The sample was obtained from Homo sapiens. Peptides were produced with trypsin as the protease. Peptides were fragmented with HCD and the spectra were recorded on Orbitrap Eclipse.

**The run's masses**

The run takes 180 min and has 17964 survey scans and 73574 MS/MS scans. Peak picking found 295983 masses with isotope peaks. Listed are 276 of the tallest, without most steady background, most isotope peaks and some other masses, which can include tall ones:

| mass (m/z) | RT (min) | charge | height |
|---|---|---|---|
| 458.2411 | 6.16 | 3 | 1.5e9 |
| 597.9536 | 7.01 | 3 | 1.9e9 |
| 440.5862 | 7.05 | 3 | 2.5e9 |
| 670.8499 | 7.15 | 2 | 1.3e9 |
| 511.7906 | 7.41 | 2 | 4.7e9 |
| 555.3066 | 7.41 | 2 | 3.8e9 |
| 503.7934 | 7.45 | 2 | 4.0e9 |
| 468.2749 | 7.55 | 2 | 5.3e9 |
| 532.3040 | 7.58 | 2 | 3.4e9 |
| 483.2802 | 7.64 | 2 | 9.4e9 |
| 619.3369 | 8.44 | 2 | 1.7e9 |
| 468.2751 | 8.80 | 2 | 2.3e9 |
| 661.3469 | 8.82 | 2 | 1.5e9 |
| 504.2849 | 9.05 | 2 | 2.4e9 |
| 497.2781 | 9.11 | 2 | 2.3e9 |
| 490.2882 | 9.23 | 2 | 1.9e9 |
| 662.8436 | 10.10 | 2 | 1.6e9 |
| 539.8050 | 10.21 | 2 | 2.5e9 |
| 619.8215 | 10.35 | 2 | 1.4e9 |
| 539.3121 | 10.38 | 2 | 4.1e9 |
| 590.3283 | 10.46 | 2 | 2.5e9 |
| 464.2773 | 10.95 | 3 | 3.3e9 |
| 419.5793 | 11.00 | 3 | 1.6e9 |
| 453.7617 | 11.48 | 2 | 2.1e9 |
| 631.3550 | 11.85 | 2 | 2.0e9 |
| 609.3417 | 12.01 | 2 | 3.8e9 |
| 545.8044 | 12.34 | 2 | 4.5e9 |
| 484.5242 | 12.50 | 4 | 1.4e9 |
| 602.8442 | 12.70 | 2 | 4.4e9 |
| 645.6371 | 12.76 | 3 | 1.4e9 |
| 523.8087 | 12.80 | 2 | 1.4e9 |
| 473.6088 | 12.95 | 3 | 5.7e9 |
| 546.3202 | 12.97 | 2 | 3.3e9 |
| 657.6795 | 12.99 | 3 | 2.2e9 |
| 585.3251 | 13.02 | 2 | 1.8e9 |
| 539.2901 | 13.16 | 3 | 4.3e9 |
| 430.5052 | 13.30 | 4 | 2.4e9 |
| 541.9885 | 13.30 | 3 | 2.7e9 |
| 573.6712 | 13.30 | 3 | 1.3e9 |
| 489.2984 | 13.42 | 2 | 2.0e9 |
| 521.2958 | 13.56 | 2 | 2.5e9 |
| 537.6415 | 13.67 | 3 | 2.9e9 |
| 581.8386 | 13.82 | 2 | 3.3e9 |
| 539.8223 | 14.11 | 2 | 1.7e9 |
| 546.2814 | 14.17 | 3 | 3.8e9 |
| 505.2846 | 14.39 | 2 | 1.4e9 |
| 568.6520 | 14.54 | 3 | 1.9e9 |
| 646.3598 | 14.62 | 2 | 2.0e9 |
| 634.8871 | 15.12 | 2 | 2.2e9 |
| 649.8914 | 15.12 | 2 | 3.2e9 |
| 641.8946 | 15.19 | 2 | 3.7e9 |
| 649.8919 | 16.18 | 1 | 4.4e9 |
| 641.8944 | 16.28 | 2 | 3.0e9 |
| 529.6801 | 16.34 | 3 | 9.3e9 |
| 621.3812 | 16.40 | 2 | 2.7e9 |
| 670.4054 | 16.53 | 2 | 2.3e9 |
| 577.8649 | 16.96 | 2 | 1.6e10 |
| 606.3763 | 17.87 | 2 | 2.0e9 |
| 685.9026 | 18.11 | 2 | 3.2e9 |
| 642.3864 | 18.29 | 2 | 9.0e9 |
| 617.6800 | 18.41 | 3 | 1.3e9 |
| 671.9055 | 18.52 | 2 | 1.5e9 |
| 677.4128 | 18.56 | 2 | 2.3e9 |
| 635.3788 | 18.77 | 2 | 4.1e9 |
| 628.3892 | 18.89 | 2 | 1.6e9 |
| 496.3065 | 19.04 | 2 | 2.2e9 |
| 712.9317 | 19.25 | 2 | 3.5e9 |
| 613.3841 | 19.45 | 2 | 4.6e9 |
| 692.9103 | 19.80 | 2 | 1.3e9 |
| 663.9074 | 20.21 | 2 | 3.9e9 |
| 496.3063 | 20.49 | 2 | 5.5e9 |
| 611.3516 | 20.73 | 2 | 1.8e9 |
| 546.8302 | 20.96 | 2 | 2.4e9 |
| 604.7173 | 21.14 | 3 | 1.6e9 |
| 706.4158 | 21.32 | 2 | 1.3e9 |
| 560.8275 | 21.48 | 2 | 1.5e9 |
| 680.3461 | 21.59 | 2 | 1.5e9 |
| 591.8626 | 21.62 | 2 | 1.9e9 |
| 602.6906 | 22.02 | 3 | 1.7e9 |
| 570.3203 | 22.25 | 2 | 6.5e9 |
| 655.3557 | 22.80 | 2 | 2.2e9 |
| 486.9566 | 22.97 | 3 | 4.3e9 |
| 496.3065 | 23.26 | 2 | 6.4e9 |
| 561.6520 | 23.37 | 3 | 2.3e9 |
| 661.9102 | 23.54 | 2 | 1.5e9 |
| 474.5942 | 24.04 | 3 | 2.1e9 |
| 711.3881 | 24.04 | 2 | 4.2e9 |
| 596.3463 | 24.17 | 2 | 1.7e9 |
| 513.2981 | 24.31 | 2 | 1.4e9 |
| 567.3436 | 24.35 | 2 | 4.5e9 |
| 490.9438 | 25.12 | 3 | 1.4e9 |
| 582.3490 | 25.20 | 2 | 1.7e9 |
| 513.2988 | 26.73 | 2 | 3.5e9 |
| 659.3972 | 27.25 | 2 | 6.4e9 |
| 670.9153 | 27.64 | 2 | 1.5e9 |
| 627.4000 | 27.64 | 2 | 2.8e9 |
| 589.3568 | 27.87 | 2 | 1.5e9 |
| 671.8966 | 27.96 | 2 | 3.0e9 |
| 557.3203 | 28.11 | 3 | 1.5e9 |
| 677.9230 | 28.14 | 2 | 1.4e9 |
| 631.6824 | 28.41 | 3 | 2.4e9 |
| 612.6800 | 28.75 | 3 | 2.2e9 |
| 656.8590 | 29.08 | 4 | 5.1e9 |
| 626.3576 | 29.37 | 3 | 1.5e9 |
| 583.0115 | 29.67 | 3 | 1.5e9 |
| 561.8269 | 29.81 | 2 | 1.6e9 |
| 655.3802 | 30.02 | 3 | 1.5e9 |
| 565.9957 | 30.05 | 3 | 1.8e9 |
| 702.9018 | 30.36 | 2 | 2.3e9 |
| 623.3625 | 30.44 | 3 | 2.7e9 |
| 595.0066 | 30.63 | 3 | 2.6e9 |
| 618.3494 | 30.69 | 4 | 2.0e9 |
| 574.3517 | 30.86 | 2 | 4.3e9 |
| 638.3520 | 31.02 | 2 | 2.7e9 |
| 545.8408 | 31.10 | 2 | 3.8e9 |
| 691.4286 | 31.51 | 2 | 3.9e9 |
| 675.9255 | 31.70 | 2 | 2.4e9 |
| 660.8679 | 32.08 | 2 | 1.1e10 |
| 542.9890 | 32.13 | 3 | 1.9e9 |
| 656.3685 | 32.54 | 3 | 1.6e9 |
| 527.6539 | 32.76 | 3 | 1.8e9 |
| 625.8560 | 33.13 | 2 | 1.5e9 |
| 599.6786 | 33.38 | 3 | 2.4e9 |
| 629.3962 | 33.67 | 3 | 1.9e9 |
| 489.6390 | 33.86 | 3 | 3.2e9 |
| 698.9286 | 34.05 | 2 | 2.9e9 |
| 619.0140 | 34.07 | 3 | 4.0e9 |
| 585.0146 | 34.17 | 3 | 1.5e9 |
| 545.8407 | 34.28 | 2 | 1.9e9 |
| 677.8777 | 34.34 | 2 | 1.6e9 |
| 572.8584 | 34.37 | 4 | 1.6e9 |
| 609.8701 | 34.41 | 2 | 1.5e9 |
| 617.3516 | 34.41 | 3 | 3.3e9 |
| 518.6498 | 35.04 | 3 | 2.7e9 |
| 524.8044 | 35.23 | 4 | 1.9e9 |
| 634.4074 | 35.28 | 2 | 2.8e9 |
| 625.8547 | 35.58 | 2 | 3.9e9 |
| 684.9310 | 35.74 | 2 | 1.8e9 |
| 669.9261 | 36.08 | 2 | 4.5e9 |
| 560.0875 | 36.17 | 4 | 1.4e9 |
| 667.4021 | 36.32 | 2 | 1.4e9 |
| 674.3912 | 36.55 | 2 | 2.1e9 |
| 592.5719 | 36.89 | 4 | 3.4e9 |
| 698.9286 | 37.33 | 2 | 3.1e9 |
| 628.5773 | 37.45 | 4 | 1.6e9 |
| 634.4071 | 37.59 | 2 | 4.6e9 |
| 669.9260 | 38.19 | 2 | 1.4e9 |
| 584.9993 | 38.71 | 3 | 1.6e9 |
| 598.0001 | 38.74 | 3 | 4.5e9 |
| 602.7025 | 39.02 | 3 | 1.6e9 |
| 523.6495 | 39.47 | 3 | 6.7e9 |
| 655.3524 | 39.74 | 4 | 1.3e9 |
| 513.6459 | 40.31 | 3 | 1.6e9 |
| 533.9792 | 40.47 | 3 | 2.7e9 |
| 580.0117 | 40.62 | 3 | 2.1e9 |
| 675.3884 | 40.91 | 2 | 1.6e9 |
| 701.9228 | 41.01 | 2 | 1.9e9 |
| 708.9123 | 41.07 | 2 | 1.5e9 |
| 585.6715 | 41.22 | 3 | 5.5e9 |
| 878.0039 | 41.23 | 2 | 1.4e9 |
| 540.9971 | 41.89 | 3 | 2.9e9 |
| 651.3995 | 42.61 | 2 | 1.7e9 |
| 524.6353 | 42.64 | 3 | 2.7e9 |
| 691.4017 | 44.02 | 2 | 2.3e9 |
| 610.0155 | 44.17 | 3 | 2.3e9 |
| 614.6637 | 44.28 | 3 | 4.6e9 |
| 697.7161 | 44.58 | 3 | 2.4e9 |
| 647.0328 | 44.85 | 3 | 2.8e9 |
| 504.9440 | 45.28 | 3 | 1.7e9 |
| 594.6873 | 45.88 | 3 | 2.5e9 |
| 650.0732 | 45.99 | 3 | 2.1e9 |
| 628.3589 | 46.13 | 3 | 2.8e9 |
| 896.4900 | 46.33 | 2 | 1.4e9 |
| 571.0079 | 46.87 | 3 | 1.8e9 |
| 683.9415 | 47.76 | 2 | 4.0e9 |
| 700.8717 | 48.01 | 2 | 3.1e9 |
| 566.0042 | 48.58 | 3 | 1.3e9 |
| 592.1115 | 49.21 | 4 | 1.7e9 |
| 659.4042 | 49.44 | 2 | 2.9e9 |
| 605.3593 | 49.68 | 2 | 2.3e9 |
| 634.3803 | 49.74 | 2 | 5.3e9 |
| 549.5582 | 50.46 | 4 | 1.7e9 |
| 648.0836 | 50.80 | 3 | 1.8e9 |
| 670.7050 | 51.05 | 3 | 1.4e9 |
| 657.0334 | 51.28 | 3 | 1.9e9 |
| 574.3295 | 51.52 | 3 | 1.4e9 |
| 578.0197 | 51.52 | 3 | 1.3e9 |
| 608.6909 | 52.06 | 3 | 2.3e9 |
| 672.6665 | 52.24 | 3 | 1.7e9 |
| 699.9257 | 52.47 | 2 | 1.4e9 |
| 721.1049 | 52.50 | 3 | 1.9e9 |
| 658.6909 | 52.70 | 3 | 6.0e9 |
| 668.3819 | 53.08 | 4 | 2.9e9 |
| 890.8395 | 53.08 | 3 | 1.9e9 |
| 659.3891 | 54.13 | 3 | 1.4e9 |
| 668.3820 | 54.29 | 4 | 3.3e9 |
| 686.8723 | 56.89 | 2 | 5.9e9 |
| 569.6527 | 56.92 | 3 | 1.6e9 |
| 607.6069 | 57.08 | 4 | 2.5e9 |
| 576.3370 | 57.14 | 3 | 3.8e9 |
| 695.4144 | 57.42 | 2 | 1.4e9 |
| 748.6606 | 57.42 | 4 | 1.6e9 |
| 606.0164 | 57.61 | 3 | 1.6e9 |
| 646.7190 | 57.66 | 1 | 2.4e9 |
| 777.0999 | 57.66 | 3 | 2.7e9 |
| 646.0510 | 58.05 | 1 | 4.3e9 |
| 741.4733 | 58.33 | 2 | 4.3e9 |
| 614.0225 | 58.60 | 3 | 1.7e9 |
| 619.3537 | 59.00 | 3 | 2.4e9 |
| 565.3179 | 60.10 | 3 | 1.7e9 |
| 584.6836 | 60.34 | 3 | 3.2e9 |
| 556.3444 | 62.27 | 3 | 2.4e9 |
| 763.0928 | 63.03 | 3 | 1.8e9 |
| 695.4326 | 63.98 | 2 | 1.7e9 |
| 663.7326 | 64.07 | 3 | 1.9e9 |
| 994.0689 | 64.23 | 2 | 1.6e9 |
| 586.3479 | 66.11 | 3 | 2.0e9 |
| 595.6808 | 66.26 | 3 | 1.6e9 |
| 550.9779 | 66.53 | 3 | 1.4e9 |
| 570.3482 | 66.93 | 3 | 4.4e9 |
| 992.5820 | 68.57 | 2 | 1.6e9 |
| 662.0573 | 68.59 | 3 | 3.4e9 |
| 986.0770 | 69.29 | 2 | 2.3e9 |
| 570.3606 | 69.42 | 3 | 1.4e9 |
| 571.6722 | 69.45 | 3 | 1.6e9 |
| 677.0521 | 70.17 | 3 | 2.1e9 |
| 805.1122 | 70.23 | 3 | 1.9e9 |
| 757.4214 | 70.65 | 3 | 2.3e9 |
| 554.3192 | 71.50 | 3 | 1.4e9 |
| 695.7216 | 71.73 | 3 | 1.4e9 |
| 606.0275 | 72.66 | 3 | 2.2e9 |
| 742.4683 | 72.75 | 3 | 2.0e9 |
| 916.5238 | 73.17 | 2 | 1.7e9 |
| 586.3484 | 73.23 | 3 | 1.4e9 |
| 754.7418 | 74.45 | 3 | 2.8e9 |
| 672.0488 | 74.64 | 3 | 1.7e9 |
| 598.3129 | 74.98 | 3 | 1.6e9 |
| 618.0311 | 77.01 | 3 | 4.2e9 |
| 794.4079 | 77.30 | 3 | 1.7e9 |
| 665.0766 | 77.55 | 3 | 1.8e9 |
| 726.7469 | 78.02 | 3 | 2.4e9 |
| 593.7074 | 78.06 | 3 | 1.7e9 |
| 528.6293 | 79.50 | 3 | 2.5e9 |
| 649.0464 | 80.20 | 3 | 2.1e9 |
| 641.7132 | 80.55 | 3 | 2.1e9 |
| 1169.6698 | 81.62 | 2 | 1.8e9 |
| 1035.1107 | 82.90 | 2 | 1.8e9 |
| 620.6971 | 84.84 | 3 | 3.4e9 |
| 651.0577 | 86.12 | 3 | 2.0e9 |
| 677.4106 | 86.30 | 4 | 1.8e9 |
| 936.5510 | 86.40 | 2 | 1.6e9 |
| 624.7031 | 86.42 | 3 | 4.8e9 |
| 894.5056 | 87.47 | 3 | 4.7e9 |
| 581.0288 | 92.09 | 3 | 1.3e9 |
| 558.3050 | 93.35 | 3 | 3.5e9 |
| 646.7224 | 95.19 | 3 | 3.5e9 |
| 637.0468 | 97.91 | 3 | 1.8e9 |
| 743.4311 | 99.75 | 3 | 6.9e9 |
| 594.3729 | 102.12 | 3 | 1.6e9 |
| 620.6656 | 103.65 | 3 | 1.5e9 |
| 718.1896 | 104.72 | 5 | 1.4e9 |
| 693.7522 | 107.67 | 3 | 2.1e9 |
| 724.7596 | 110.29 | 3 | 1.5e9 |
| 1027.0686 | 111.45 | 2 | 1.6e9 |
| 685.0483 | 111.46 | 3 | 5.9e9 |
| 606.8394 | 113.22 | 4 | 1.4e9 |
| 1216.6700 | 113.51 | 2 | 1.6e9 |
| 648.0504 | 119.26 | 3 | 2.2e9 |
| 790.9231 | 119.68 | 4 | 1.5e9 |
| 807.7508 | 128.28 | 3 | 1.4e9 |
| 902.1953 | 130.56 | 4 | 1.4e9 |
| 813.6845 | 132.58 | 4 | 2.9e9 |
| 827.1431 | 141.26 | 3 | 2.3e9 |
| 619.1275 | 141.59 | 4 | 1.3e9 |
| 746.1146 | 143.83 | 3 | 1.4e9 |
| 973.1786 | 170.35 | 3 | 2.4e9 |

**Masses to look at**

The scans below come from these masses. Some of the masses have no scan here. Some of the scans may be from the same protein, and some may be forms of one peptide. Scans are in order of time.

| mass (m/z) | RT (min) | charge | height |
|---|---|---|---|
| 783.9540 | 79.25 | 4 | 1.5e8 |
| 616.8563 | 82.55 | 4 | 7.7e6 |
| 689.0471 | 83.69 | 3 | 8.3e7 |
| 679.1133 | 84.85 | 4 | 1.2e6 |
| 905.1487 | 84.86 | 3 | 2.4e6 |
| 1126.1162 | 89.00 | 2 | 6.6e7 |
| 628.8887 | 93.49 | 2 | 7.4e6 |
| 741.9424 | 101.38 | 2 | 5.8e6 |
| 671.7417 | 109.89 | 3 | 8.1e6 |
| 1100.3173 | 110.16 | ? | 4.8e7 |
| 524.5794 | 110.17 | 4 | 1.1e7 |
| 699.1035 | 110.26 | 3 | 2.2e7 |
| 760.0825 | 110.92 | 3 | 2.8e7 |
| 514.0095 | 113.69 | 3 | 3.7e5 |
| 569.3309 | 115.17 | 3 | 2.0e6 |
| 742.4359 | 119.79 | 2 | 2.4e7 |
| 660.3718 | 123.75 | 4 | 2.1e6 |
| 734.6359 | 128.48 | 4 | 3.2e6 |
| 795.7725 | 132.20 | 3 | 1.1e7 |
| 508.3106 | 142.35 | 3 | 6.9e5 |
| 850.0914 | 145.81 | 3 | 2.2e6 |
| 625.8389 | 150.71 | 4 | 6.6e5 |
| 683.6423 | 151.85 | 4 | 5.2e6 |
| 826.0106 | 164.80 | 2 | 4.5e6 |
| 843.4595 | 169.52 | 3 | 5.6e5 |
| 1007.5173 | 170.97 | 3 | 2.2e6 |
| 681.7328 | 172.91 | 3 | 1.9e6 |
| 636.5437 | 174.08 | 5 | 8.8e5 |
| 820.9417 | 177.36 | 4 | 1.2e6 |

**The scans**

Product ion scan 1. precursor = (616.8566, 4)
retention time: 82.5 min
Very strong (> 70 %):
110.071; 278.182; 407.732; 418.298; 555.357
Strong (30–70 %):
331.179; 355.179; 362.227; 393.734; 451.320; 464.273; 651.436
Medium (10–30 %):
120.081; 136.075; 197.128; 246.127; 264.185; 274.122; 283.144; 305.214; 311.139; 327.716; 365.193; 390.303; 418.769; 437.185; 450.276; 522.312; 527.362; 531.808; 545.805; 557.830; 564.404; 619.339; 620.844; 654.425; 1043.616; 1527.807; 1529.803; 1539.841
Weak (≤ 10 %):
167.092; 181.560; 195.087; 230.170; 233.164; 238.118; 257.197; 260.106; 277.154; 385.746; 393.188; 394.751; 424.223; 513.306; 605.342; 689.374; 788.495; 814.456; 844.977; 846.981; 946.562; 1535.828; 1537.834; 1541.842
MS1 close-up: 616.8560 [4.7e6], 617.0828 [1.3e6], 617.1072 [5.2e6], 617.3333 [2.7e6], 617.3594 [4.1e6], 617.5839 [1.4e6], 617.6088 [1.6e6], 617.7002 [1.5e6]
Proposed peptide: [+304.2071]-IHVC[+57.0215]LYFIAPTGHSLK[+304.2071]
How sure: confident
From: Septin-6 (SEPTIN6, Q14141)
Assigned peaks: imm. H 110.071, imm. F 120.081, imm. Y 136.075, int GH-CO 167.092, int GH 195.087, int C[+57.0215]L-CO 246.127, int VC[+57.0215] 260.106, int C[+57.0215]L 274.122, int LY 277.154, b2^2+ 278.182, int YF-CO 283.144, cleaved tag 305.214, int YF 311.139, b3^2+ 327.716, y4-H2O^2+ 385.746, a1 390.303, int PTGH 393.188, y4^2+ 394.751, b4^2+ 407.732, b1 418.298, int LYF 424.223, int C[+57.0215]LY 437.185, y1 451.320, b5^2+ 464.273, y7-H2O^2+ 513.306, y7^2+ 522.312, a2 527.362, b6^2+ 545.805, b2 555.357, y8^2+ 557.830, y2 564.404, b7^2+ 619.339, y3 651.436, b3 654.425, y4 788.495, b4 814.456, y6 946.562, y7 1043.616

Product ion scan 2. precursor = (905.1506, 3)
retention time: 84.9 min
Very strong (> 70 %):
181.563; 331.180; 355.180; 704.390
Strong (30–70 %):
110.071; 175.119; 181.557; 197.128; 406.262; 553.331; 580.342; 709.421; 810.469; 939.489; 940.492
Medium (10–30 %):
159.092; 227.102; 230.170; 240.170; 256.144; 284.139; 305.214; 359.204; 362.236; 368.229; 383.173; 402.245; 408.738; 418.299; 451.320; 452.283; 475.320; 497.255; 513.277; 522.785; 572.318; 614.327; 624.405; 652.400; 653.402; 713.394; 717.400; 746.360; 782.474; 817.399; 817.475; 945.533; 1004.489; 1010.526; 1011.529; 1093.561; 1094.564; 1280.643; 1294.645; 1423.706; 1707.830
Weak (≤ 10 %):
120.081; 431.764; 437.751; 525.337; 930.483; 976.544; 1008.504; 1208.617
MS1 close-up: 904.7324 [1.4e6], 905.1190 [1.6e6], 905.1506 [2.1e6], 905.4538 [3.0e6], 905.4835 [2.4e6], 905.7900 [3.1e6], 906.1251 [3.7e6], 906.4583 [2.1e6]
Proposed peptide: [+304.2071]-FQHVGTSVFLSVTGEQYGSPIR
How sure: fairly confident
From: Stromal cell-derived factor 2-like protein 1 (SDF2L1, Q9HCN8)
Assigned peaks: imm. H 110.071, imm. F 120.081, y1 175.119, cleaved tag 305.214, b3^2+ 359.204, y3-NH3 368.229, b4^2+ 408.738, b1 452.283, b2 580.342, b3 717.400, b16^2+ 1011.529

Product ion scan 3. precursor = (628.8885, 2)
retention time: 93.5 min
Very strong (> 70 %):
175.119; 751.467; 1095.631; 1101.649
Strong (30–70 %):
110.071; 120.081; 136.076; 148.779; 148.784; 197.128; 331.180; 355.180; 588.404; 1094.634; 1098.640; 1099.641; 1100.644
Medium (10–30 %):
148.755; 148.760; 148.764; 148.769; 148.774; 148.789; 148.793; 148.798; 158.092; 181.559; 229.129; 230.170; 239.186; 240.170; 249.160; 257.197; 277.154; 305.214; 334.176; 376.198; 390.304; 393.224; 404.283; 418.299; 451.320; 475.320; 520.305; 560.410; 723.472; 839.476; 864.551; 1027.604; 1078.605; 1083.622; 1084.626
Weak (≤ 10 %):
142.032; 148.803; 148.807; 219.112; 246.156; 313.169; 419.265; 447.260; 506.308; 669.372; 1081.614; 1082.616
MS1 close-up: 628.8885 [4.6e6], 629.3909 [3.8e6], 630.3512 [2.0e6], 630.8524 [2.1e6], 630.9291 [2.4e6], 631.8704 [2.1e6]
Proposed peptide: [+304.2071]-LGLYIFAR
How sure: confident
From: RNA helicase aquarius (AQR, O60306)
Assigned peaks: imm. F 120.081, imm. Y 136.076, y1-NH3 158.092, y1 175.119, y2-NH3 229.129, y2 246.156, cleaved tag 305.214, int GLY 334.176, y3-NH3 376.198, a1 390.304, y3 393.224, b1 418.299, int GLYI 447.260, b2 475.320, y4 506.308, a3 560.410, b3 588.404, y5 669.372, a4 723.472, b4 751.467, y7 839.476, b5 864.551

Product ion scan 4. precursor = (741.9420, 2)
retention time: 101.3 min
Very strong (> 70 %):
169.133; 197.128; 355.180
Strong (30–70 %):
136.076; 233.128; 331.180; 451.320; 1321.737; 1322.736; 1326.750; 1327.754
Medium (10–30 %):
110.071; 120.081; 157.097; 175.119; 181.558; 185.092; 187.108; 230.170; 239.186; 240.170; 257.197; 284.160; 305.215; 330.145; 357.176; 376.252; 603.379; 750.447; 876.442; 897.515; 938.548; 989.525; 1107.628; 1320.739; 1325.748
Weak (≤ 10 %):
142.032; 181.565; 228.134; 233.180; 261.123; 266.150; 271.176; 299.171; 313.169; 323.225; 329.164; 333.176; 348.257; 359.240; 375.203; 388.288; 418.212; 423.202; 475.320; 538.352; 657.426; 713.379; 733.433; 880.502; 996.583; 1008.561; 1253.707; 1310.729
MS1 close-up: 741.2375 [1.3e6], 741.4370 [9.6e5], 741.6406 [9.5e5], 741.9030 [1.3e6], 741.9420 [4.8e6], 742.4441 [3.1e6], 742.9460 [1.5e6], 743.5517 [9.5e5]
Proposed peptide: [+304.2071]-AVQFFVQALR
How sure: confident
From: DnaJ homolog subfamily C member 7 (DNAJC7, Q99615)
Assigned peaks: imm. F 120.081, y1 175.119, y2-NH3 271.176, cleaved tag 305.215, a1 348.257, y3 359.240, b1 376.252, b2 475.320, b3 603.379, y6 733.433, b4 750.447, y7 880.502, b5 897.515, b6 996.583, y8 1008.561, y9 1107.628

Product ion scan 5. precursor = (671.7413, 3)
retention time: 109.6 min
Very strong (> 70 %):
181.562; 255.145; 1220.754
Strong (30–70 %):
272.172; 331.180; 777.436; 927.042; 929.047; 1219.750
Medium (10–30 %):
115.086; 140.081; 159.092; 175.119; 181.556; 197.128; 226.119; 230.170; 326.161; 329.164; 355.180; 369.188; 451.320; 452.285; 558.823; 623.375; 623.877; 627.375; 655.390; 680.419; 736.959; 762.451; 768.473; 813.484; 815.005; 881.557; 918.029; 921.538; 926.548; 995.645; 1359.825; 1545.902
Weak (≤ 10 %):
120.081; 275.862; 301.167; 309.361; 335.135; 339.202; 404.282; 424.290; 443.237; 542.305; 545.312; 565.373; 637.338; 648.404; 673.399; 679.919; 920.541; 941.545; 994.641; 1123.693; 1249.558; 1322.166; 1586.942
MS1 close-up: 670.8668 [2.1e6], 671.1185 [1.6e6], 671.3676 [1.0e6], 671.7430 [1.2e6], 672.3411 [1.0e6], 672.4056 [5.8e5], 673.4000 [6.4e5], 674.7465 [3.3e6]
Proposed peptide: [+304.2071]-FWRPQLLLLVGNPR
How sure: confident
From: Solute carrier family 12 member 9 (SLC12A9, Q9BXP2)
Assigned peaks: imm. F 120.081, imm. W 159.092, y1 175.119, y2-NH3 255.145, y2 272.172, int PQL 339.202, y3-NH3 369.188, a1 424.290, y4 443.237, b1 452.285, y5 542.305, int PQLLL 565.373, b7^2+ 623.375, b7^2+ isotope 623.877, y6 655.390, b8^2+ 679.919, y7 768.473, b3-NH3 777.436, y8 881.557, y9 994.641, y9 isotope 995.645, y11 1219.750

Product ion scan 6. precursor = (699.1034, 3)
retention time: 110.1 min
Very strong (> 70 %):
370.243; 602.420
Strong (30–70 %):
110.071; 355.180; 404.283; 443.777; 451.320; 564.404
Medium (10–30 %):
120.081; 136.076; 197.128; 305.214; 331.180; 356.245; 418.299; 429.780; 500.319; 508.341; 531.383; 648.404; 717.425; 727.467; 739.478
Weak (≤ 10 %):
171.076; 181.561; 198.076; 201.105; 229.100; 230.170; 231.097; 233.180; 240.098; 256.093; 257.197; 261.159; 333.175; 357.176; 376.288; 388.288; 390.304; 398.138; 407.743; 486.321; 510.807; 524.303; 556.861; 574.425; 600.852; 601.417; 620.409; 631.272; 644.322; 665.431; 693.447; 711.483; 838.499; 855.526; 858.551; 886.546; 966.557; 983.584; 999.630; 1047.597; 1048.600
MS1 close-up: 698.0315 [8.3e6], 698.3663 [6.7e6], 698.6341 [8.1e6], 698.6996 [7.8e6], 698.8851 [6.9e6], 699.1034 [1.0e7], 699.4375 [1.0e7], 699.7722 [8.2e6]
Proposed peptide: [+304.2071]-IIAHFLIQQYLK[+304.2071]
How sure: confident
From: ATP-dependent DNA helicase Q1 (RECQL, P46063)
Assigned peaks: imm. H 110.071, imm. F 120.081, imm. Y 136.076, int FL 261.159, cleaved tag 305.214, b4^2+ 370.243, a1 390.304, b1 418.299, b5^2+ 443.777, y1 451.320, b6^2+ 500.319, b2 531.383, b7^2+ 556.861, y2 564.404, a3 574.425, b3 602.420, a4 711.483, y3 727.467, b4 739.478, y4-NH3 838.499, y4 855.526, a5 858.551, b5 886.546, y5-NH3 966.557, y5 983.584, b6 999.630

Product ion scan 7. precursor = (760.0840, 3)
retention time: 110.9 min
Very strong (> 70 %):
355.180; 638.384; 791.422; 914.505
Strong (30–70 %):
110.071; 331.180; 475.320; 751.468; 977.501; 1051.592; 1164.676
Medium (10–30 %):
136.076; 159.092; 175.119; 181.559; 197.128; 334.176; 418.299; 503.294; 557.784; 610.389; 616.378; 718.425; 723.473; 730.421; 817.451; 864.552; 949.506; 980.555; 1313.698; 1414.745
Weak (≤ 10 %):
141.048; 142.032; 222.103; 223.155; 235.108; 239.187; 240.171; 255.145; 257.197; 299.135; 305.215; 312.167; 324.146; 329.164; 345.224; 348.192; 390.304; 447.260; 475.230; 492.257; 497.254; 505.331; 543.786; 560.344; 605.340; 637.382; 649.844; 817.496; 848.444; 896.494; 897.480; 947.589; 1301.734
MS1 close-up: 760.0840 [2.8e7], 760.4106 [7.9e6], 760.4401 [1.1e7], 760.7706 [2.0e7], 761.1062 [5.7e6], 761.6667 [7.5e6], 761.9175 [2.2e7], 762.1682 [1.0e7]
Proposed peptide: [+304.2071]-LSGGGDWHIAYVLLYGPR
How sure: confident
From: Ubiquitin carboxyl-terminal hydrolase 14 (USP14, P54578)
Assigned peaks: imm. H 110.071, imm. Y 136.076, imm. W 159.092, y1 175.119, y2-NH3 255.145, cleaved tag 305.215, y3-NH3 312.167, int AYV 334.176, int IAY 348.192, a1 390.304, b1 418.299, int IAYV 447.260, y4-NH3 475.230, y4 492.257, b2 505.331, b8^2+ 557.784, y5 605.340, b10^2+ 649.844, y6 718.425, b6 791.422, y7 817.496, a7 949.506, b7 977.501, y8 980.555, y9 1051.592, y10 1164.676, y11 1301.734

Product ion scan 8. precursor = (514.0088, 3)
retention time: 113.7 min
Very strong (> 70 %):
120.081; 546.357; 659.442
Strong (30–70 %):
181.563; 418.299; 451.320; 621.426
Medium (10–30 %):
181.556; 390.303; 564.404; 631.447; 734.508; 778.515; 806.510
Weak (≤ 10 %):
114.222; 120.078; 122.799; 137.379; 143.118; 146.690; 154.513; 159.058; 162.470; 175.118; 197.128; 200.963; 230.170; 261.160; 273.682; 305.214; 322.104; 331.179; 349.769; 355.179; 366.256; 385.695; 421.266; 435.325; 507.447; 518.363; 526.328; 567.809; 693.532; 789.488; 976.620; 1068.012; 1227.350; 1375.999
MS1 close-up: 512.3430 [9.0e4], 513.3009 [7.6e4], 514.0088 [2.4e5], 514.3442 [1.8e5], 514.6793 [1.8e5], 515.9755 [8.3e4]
Proposed peptide: [+304.2071]-IQLFIGLK[+304.2071]
How sure: confident
From: BLOC-2 complex member HPS3 (HPS3, Q969F9)
Assigned peaks: imm. F 120.081, int LF 261.160, cleaved tag 305.214, a1 390.303, b1 418.299, y1 451.320, a2 518.363, b2 546.357, y2 564.404, y3 621.426, a3 631.447, b3 659.442, y4 734.508, a4 778.515, b4-NH3 789.488, b4 806.510, b6 976.620

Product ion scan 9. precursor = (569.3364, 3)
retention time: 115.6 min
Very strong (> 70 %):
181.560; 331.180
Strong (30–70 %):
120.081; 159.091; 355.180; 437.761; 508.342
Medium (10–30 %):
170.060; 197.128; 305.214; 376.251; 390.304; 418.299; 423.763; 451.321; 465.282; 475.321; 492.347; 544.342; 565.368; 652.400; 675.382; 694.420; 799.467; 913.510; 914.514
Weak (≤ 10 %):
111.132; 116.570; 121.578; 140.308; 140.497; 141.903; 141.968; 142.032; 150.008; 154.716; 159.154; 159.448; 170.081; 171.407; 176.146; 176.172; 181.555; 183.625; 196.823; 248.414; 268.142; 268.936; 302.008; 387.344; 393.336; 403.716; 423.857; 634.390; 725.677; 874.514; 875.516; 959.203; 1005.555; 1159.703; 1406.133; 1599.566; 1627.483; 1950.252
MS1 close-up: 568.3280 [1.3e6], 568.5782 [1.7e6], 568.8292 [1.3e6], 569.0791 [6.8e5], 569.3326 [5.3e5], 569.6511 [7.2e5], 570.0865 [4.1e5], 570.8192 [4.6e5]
Proposed peptide: [+304.2071]-IFSFNVWGK[+304.2071]
How sure: confident
From: B-cell receptor-associated protein 29 (BCAP29, Q9UHQ4)
Assigned peaks: imm. F 120.081, imm. W 159.091, cleaved tag 305.214, a1 390.304, b1 418.299, y1 451.321, y2 508.342, b2 565.368, b3-H2O 634.390, b3 652.400, y3 694.420, b4 799.467, b5 913.510

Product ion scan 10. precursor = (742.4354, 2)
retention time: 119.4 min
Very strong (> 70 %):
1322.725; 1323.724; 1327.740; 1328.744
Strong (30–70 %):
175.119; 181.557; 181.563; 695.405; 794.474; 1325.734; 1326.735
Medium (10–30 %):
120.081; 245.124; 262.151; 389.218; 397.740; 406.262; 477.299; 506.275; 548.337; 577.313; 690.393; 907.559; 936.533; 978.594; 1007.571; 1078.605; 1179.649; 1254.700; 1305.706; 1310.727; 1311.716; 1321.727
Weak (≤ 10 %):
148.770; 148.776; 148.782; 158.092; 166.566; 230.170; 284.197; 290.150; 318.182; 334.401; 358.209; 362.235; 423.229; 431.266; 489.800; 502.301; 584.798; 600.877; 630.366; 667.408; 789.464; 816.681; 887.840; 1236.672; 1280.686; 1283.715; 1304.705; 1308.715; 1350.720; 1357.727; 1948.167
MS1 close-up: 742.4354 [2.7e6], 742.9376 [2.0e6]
Proposed peptide: [+304.2071]-TAAFVLAMLSR
How sure: confident
From: ATP-dependent RNA helicase DDX19A (DDX19A, Q9NUU7) (or a close relative)
Assigned peaks: imm. F 120.081, y1-NH3 158.092, y1 175.119, y2-NH3 245.124, y2 262.151, int VLA 284.197, int AAF 290.150, int AFV 318.182, y3-NH3 358.209, int AAFV 389.218, b1 406.262, int AFVL 431.266, b2 477.299, y4 506.275, b3 548.337, y5 577.313, a4 667.408, y6 690.393, b4 695.405, y7 789.464, b5 794.474, b6 907.559, y8 936.533, b7 978.594, y9 1007.571, y10 1078.605

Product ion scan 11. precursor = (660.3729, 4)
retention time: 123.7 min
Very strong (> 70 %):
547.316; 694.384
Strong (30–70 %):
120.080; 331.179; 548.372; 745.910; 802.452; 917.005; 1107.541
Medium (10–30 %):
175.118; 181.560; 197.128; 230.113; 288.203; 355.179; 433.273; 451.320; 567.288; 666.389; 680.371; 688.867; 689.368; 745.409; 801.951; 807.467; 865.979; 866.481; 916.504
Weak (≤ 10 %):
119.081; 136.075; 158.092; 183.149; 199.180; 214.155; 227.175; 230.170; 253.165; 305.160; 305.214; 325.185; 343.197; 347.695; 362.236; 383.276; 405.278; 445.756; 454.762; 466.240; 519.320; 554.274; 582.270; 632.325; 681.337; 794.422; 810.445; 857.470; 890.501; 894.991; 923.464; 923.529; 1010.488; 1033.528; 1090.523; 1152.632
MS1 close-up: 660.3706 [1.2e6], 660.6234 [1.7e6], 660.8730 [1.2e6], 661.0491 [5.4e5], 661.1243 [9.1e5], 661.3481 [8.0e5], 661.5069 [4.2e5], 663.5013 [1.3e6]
Proposed peptide: [+304.2071]-GANFLTQILLRPGASDLTGSFR
How sure: confident
From: Dolichol-phosphate mannosyltransferase subunit 1 (DPM1, O60762)
Assigned peaks: imm. F 120.080, y1-NH3 158.092, y1 175.118, int IL-CO 199.180, int IL 227.175, int TQ 230.113, y2-NH3 305.160, cleaved tag 305.214, int LTQ-H2O 325.185, int LTQ 343.197, b1 362.236, int LLR 383.276, a2 405.278, b2 433.273, y4 466.240, a3 519.320, b3 547.316, y11^2+ 554.274, y5 567.288, y12^2+ 632.325, a4 666.389, y6 680.371, y13^2+ 688.867, y13^2+ isotope 689.368, b4 694.384, y14^2+ 745.409, y14^2+ isotope 745.910, y15^2+ 801.951, b5 807.467, y16-NH3^2+ 857.470, y16^2+ 865.979, y16^2+ isotope 866.481, b6-H2O 890.501, y17^2+ 916.504, y17^2+ isotope 917.005, y10 1010.488, y11-NH3 1090.523, y11 1107.541

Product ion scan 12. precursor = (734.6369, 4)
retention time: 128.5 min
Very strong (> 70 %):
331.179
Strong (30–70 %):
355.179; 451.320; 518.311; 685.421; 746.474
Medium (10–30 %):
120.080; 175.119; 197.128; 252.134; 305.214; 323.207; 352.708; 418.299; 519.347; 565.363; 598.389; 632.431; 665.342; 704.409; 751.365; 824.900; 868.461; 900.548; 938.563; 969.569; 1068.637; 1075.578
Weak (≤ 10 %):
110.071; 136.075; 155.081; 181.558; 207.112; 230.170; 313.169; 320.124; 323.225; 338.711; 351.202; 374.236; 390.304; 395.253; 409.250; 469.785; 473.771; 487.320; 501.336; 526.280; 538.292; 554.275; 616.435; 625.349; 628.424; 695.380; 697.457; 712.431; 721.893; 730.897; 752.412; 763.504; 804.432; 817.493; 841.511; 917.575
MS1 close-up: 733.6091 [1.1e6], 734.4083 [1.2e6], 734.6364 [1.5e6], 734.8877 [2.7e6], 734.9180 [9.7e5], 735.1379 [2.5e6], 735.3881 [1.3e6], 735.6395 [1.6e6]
Proposed peptide: [+304.2071]-IVVFVDMGHSAFQVSAC[+57.0215]AFNK[+304.2071]
How sure: fairly confident
From: Heat shock protein 105 kDa (HSPH1, Q92598)
Assigned peaks: imm. H 110.071, imm. F 120.080, cleaved tag 305.214, a1 390.304, b1 418.299, y1 451.320, y2 565.363, b3 616.435, b10^2+ 695.380, y3 712.431, b11-H2O^2+ 721.893, b11^2+ 730.897, b4 763.504, b12^2+ 804.432, b13^2+ 868.461

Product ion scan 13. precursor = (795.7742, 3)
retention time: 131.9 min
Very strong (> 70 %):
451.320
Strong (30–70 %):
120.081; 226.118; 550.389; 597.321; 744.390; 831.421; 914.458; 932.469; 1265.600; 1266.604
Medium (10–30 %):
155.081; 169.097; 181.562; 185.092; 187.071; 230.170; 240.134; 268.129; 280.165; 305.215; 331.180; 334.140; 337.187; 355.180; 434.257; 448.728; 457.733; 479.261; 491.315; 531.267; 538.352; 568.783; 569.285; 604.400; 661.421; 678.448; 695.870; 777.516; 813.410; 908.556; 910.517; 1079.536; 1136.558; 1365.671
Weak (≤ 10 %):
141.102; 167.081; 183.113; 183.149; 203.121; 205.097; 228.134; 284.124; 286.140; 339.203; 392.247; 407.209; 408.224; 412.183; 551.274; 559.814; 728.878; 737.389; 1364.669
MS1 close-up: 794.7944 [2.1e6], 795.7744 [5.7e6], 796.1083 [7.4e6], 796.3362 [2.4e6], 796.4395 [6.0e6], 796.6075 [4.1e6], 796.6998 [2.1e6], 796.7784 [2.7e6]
Proposed peptide: [+304.2071]-EYFSTFGEVLMVQVK[+304.2071]
How sure: confident
From: TAR DNA-binding protein 43 (TARDBP, Q13148)
Assigned peaks: imm. F 120.081, int GE 187.071, int FG 205.097, int VQ 228.134, int GEV-H2O 268.129, int GEV 286.140, cleaved tag 305.215, int FGE 334.140, b1 434.257, y1 451.320, y2 550.389, b2 597.321, y3-NH3 661.421, y3 678.448, b3 744.390, y4 777.516, b4-H2O 813.410, b4 831.421, y5 908.556, b5-H2O 914.458, b5 932.469, b6 1079.536, b7 1136.558, b8 1265.600, b8 isotope 1266.604, b9 1364.669, b9 isotope 1365.671

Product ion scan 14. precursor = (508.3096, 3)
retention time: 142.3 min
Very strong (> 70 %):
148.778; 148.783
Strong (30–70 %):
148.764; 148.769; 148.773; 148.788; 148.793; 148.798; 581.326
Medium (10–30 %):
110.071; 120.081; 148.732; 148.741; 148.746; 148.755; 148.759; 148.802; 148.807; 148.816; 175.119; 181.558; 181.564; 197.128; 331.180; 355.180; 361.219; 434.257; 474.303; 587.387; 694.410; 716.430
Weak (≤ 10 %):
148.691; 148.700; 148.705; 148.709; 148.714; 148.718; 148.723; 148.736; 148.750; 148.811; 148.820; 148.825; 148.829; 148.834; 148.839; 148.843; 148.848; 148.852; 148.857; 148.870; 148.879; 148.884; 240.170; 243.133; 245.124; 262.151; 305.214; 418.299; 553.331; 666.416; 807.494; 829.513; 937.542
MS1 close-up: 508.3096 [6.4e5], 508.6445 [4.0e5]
Proposed peptide: [+304.2071]-EFLLELLVSR
How sure: confident
From: RNA helicase aquarius (AQR, O60306)
Assigned peaks: imm. F 120.081, y1 175.119, y2-NH3 245.124, y2 262.151, cleaved tag 305.214, y3 361.219, b1 434.257, y4 474.303, a2 553.331, b2 581.326, y5 587.387, a3 666.416, b3 694.410, y6 716.430, b4 807.494, y7 829.513

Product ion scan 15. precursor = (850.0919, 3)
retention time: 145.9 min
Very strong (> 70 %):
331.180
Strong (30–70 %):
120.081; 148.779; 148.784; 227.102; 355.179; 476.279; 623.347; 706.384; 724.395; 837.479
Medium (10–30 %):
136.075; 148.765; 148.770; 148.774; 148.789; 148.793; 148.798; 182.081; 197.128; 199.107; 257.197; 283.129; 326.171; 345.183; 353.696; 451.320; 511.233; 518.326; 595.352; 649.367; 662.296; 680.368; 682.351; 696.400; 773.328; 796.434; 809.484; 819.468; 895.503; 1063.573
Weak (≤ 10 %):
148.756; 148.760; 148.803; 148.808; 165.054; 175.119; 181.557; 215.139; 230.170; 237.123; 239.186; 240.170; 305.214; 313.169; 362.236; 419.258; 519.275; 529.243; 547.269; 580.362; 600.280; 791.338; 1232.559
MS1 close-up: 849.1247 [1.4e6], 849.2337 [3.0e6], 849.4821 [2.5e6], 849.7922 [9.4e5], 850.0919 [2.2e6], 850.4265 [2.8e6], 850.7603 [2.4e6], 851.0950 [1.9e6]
Proposed peptide: [+304.2071]-NVMFVFFQGETFDYIGSSR
How sure: fairly confident
From: Nicastrin (NCSTN, Q92542)
Assigned peaks: imm. F 120.081, imm. Y 136.075, y1 175.119, cleaved tag 305.214, b1 419.258, b2 518.326, b3 649.367, y6 682.351, b4 796.434, b5 895.503

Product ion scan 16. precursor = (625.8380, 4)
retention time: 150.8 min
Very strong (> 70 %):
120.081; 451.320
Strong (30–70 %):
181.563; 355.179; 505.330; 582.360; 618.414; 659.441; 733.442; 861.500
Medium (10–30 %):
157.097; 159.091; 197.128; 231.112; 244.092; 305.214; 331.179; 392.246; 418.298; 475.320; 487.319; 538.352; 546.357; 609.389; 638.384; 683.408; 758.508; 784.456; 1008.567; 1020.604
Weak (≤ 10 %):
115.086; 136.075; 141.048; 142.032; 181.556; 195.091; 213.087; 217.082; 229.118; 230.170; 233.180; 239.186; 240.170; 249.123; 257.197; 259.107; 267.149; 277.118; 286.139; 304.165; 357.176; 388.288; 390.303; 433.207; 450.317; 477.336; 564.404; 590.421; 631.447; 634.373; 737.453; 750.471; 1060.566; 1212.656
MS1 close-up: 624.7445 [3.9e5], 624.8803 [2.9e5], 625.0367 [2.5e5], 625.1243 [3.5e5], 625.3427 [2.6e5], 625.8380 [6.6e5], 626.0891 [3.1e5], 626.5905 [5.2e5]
Proposed peptide: [+304.2071]-SLIDQFFGVEFETTMK[+304.2071]
How sure: confident
From: Ubiquitin carboxyl-terminal hydrolase 14 (USP14, P54578)
Assigned peaks: imm. F 120.081, int GV 157.097, int ID 229.118, int DQ 244.092, int EF-CO 249.123, int EF-H2O 259.107, int EF 277.118, int GVE 286.139, int FGV 304.165, cleaved tag 305.214, int IDQ 357.176, b1 392.246, int FGVE 433.207, y1 451.320, a2 477.336, b2-H2O 487.319, b2 505.330, y2 582.360, a3 590.421, b3 618.414, y3 683.408, b4 733.442, y4 784.456, b5 861.500, b6 1008.567, y6 1060.566, b8 1212.656
Probable co-eluting peptide: [+304.2071]-LQIVFDFVASK[+304.2071], charge 3, m/z 625.71; its peaks: y2 538.352, b2 546.357, y3 609.389, b3 659.441, b4 758.508, b6 1020.604

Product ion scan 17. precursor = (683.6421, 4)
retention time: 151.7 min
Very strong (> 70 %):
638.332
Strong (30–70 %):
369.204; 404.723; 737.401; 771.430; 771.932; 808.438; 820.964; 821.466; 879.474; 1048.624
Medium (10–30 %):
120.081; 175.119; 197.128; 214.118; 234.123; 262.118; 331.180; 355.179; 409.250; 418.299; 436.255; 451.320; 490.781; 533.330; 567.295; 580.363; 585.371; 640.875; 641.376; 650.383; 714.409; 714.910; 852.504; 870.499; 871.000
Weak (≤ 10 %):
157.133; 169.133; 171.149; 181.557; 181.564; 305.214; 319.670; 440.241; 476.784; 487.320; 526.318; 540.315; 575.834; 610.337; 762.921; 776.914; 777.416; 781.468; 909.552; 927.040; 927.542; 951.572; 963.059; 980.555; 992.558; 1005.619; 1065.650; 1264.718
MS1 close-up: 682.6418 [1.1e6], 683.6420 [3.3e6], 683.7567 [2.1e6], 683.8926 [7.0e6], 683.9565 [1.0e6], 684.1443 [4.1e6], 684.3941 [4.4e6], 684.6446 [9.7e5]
Proposed peptide: [+304.2071]-MMAVAALVVNFSQPVAGRPSLLR
How sure: confident
From: Neurolysin, mitochondrial (NLN, Q9BYT8)
Assigned peaks: imm. F 120.081, int PV-CO 169.133, y1 175.119, int PV 197.128, int VN 214.118, int NF-CO 234.123, int NF 262.118, cleaved tag 305.214, b1 436.255, y10^2+ 533.330, b2 567.295, y5 585.371, a3 610.337, b3 638.332, y12^2+ 640.875, y12^2+ isotope 641.376, y13^2+ 714.409, y13^2+ isotope 714.910, b4 737.401, y14-NH3^2+ 762.921, y14^2+ 771.430, y14^2+ isotope 771.932, y7-NH3 781.468, b5 808.438, y15^2+ 820.964, y15^2+ isotope 821.466, y8-NH3 852.504, y16^2+ 870.499, y16^2+ isotope 871.000, b6 879.474, y17^2+ 927.040, y17^2+ isotope 927.542, y9-NH3 951.572, b7 992.558, y10-NH3 1048.624, y10 1065.650

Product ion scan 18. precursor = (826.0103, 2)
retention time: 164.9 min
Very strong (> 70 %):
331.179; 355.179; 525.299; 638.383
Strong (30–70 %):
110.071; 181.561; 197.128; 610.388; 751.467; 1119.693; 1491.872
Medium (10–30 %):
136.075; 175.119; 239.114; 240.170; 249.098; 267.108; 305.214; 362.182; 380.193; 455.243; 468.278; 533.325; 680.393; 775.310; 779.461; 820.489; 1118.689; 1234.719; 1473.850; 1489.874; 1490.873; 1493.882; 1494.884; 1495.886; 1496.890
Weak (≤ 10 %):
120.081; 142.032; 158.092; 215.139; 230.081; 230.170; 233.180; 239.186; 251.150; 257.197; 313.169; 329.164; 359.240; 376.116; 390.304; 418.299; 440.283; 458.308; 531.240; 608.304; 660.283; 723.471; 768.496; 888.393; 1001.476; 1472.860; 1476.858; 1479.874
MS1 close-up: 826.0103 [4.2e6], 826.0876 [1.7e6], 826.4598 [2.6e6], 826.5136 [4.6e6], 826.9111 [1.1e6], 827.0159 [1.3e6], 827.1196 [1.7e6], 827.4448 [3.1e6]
Proposed peptide: [+304.2071]-LDFVLTSLVALR
How sure: fairly confident
From: Regulator of microtubule dynamics protein 3 (RMDN3, Q96TC7)
Assigned peaks: imm. F 120.081, y1-NH3 158.092, y1 175.119, cleaved tag 305.214, y3 359.240, a1 390.304, b1 418.299, y4 458.308, b2 533.325, b3 680.393, a4 751.467, b4 779.461, y10 1118.689

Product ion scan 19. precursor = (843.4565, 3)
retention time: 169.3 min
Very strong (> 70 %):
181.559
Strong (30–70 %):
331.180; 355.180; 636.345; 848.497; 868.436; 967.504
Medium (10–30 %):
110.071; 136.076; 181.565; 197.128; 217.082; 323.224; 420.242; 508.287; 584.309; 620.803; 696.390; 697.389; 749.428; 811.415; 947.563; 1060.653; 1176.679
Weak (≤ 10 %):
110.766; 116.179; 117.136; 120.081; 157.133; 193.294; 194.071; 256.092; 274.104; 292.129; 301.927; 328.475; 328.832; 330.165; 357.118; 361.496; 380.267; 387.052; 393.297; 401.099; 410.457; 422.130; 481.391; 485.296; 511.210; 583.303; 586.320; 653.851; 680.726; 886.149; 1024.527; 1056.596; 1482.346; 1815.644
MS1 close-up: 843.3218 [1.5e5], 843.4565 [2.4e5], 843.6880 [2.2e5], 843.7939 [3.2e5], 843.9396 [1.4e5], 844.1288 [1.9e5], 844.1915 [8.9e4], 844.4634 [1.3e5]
Proposed peptide: [+304.2071]-DYLDGVGDTLDLVVIGAYLGR
How sure: confident
From: DNA ligase 1 (LIG1, P18858)
Assigned peaks: imm. Y 136.076, int GDT-H2O 256.092, int GDT 274.104, int GAY 292.129, int DTL 330.165, b1 420.242, y4 508.287, b2 583.303, y6 636.345, b3 696.390, y7 749.428, b4 811.415, y8 848.497, b5 868.436, y9 947.563, b6 967.504, b7 1024.527, y10 1060.653

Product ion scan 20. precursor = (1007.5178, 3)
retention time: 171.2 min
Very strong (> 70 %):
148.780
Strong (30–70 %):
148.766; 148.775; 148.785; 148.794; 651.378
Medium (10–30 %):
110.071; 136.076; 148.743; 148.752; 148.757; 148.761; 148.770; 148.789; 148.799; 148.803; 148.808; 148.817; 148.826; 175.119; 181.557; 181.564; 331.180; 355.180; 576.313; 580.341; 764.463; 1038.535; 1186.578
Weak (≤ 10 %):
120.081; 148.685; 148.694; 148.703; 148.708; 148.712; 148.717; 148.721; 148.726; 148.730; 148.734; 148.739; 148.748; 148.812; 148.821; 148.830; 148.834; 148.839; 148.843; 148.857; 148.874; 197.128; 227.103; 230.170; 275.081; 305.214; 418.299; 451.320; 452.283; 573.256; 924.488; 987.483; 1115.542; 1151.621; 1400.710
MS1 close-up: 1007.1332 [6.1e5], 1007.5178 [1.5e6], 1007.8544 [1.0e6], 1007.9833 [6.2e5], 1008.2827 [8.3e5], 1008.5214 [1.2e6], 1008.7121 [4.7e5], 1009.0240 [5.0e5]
Proposed peptide: [+304.2071]-FQALC[+57.0215]NLYGAITIAQAM[+15.9949]IFC[+57.0215]HTR with an M+1 precursor
How sure: fairly confident
From: ATP-dependent RNA helicase DDX19A (DDX19A, Q9NUU7) (or a close relative)
Assigned peaks: imm. H 110.071, imm. F 120.081, imm. Y 136.076, y1 175.119, cleaved tag 305.214, b1 452.283, y4 573.256, b2 580.341, b3 651.378, b4 764.463, b5 924.488, y8-CH4SO 987.483, b6 1038.535, y9-CH4SO 1115.542, b7 1151.621, y10-CH4SO 1186.578, y12-CH4SO 1400.710

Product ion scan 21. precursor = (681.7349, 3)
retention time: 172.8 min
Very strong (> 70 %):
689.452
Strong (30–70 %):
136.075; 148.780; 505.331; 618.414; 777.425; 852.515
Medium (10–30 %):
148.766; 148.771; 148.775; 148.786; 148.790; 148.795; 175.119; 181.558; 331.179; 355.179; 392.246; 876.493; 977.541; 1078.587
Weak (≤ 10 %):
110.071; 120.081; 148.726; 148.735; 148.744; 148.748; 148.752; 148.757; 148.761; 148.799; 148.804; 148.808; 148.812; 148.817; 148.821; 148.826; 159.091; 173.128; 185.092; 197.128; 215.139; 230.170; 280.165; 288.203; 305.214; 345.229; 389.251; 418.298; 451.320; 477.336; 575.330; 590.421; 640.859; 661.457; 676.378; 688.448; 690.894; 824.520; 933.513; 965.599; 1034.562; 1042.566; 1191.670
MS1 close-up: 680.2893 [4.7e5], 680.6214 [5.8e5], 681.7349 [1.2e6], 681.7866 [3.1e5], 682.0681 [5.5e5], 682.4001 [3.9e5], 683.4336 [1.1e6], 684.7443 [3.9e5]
Proposed peptide: [+304.2071]-SLIAYLTTVTTWTIR
How sure: confident
From: Conserved oligomeric Golgi complex subunit 4 (COG4, Q9H9E3)
Assigned peaks: imm. Y 136.075, imm. W 159.091, y1 175.119, int LT-H2O 197.128, int LT 215.139, y2 288.203, cleaved tag 305.214, y3 389.251, b1 392.246, a2 477.336, b2 505.331, y4 575.330, a3 590.421, b3 618.414, a4 661.457, y5 676.378, b4 689.452, y6 777.425, a5 824.520, b5 852.515, y7 876.493, b6 965.599, y8 977.541, y9 1078.587, y10 1191.670

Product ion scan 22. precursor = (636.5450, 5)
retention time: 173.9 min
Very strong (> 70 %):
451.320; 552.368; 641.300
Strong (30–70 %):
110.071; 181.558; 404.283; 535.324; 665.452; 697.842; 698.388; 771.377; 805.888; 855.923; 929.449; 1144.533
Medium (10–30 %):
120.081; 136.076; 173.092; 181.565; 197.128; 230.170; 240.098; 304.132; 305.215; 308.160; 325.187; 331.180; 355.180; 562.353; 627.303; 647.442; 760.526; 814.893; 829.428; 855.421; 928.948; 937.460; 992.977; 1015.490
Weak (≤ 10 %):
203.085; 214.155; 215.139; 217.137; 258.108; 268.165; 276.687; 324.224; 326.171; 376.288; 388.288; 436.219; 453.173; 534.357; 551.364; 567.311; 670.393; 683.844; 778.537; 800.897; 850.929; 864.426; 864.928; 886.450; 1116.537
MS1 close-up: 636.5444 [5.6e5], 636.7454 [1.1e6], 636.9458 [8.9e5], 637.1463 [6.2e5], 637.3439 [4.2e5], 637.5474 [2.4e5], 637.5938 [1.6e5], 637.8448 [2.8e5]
Proposed peptide: [+304.2071]-VMYMGEEHLFSVEQITAMLLTK[+304.2071]
How sure: confident
From: Heat shock protein 105 kDa (HSPH1, Q92598)
Assigned peaks: imm. H 110.071, imm. F 120.081, imm. Y 136.076, int TA 173.092, int IT-H2O 197.128, int AM 203.085, int IT 215.139, int EQ-H2O 240.098, int EQ 258.108, y2^2+ 276.687, int TAM 304.132, cleaved tag 305.215, y3-H2O^2+ 324.224, a1 376.288, b1 404.283, y1 451.320, int GEEH 453.173, y2-H2O 534.357, b2 535.324, y2 552.368, b8^2+ 641.300, y3-H2O 647.442, y3 665.452, a3 670.393, b9^2+ 697.842, b3 698.388, y4-H2O 760.526, b10^2+ 771.377, y4 778.537, b11-H2O^2+ 805.888, b11^2+ 814.893, b4 829.428, b12-H2O^2+ 855.421, b12-H2O^2+ isotope 855.923, b12^2+ 864.426, b12^2+ isotope 864.928, b5 886.450, b13^2+ 928.948, b13^2+ isotope 929.449, b14^2+ 992.977, b6 1015.490, a7 1116.537, b7 1144.533

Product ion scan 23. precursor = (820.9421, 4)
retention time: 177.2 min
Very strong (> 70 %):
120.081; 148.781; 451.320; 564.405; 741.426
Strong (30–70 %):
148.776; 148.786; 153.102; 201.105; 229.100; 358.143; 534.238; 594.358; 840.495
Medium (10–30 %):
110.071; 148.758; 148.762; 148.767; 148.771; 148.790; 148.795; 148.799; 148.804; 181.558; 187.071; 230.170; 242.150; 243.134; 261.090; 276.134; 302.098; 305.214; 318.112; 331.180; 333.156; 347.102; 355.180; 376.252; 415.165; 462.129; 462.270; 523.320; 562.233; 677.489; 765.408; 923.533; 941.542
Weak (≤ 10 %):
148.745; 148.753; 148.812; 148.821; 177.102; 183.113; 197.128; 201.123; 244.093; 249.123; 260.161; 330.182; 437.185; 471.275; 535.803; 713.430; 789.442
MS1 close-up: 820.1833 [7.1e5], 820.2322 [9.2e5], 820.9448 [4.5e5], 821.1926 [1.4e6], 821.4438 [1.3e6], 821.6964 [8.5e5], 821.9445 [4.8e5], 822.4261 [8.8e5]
Proposed peptide: [+304.2071]-AFAFVTFADDQIAQSLC[+57.0215]GEDLIIK[+304.2071]
How sure: fairly confident
From: TAR DNA-binding protein 43 (TARDBP, Q13148)
Assigned peaks: imm. F 120.081, int ADD 302.098, cleaved tag 305.214, int C[+57.0215]GE 347.102, b1 376.252, y1 451.320, int C[+57.0215]GED 462.129, b2 523.320, y2 564.405, b3 594.358, y3 677.489, a4 713.430, b4 741.426, b5 840.495, b6-H2O 923.533, b6 941.542

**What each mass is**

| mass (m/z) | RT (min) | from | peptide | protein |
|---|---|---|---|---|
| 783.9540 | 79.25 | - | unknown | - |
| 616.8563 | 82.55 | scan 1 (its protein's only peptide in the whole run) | [+304.2071]-IHVC[+57.0215]LYFIAPTGHSLK[+304.2071] | SEPTIN6 (rests on one peptide) |
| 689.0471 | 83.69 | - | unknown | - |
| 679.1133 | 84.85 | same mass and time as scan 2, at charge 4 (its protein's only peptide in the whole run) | [+304.2071]-FQHVGTSVFLSVTGEQYGSPIR | SDF2L1 (rests on one peptide) |
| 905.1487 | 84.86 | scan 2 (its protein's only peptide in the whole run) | [+304.2071]-FQHVGTSVFLSVTGEQYGSPIR | SDF2L1 (rests on one peptide) |
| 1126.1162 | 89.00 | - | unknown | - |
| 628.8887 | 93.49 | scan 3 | [+304.2071]-LGLYIFAR | AQR |
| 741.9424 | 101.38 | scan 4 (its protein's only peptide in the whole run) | [+304.2071]-AVQFFVQALR | DNAJC7 (rests on one peptide) |
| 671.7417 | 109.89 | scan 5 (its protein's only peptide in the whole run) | [+304.2071]-FWRPQLLLLVGNPR | SLC12A9 (rests on one peptide) |
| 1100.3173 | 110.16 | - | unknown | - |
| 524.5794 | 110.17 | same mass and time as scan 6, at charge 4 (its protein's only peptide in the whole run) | [+304.2071]-IIAHFLIQQYLK[+304.2071] | RECQL (rests on one peptide) |
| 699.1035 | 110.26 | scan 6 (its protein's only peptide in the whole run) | [+304.2071]-IIAHFLIQQYLK[+304.2071] | RECQL (rests on one peptide) |
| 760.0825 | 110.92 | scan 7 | [+304.2071]-LSGGGDWHIAYVLLYGPR | USP14 |
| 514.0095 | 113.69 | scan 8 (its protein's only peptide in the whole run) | [+304.2071]-IQLFIGLK[+304.2071] | HPS3 (rests on one peptide) |
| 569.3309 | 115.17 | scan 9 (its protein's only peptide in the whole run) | [+304.2071]-IFSFNVWGK[+304.2071] | BCAP29 (rests on one peptide) |
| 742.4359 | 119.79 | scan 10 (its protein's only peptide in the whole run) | [+304.2071]-TAAFVLAMLSR | DDX19A (or a close relative) (rests on one peptide) |
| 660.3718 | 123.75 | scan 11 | [+304.2071]-GANFLTQILLRPGASDLTGSFR | DPM1 |
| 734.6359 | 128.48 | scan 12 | [+304.2071]-IVVFVDMGHSAFQVSAC[+57.0215]AFNK[+304.2071] | HSPH1 |
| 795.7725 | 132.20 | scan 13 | [+304.2071]-EYFSTFGEVLMVQVK[+304.2071] | TARDBP |
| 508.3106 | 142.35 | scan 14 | [+304.2071]-EFLLELLVSR | AQR |
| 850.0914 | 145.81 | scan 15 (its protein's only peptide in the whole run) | [+304.2071]-NVMFVFFQGETFDYIGSSR | NCSTN (rests on one peptide) |
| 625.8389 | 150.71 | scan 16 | [+304.2071]-SLIDQFFGVEFETTMK[+304.2071] | USP14 |
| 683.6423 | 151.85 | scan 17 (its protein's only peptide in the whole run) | [+304.2071]-MMAVAALVVNFSQPVAGRPSLLR | NLN (rests on one peptide) |
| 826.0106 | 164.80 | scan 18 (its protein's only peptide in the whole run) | [+304.2071]-LDFVLTSLVALR | RMDN3 (rests on one peptide) |
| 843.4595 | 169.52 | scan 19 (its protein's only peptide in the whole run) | [+304.2071]-DYLDGVGDTLDLVVIGAYLGR | LIG1 (rests on one peptide) |
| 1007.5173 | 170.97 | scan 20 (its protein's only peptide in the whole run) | [+304.2071]-FQALC[+57.0215]NLYGAITIAQAM[+15.9949]IFC[+57.0215]HTR with an M+1 precursor | DDX19A (or a close relative) (rests on one peptide) |
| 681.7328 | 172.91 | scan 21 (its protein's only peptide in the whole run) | [+304.2071]-SLIAYLTTVTTWTIR | COG4 (rests on one peptide) |
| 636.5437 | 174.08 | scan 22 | [+304.2071]-VMYMGEEHLFSVEQITAMLLTK[+304.2071] | HSPH1 |
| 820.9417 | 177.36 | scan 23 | [+304.2071]-AFAFVTFADDQIAQSLC[+57.0215]GEDLIIK[+304.2071] | TARDBP |

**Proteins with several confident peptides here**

- Scans 3 and 14: 2 peptides of RNA helicase aquarius (AQR, O60306). These scans cover residues 401-410 and 1299-1306 of its 1485 residues.
- Scans 7 and 16: 2 peptides of Ubiquitin carboxyl-terminal hydrolase 14 (USP14, P54578). These scans cover residues 241-256 and 466-483 of its 494 residues.
- Scans 10 and 20: 2 peptides of ATP-dependent RNA helicase DDX19A (DDX19A, Q9NUU7). These scans cover residues 144-154 and 320-342 of its 478 residues. Each could also come from a close relative.
- Scans 12 and 22: 2 peptides of Heat shock protein 105 kDa (HSPH1, Q92598). These scans cover residues 103-124 and 197-217 of its 858 residues.
- Scans 13 and 23: 2 peptides of TAR DNA-binding protein 43 (TARDBP, Q13148). These scans cover residues 122-136 and 228-251 of its 414 residues.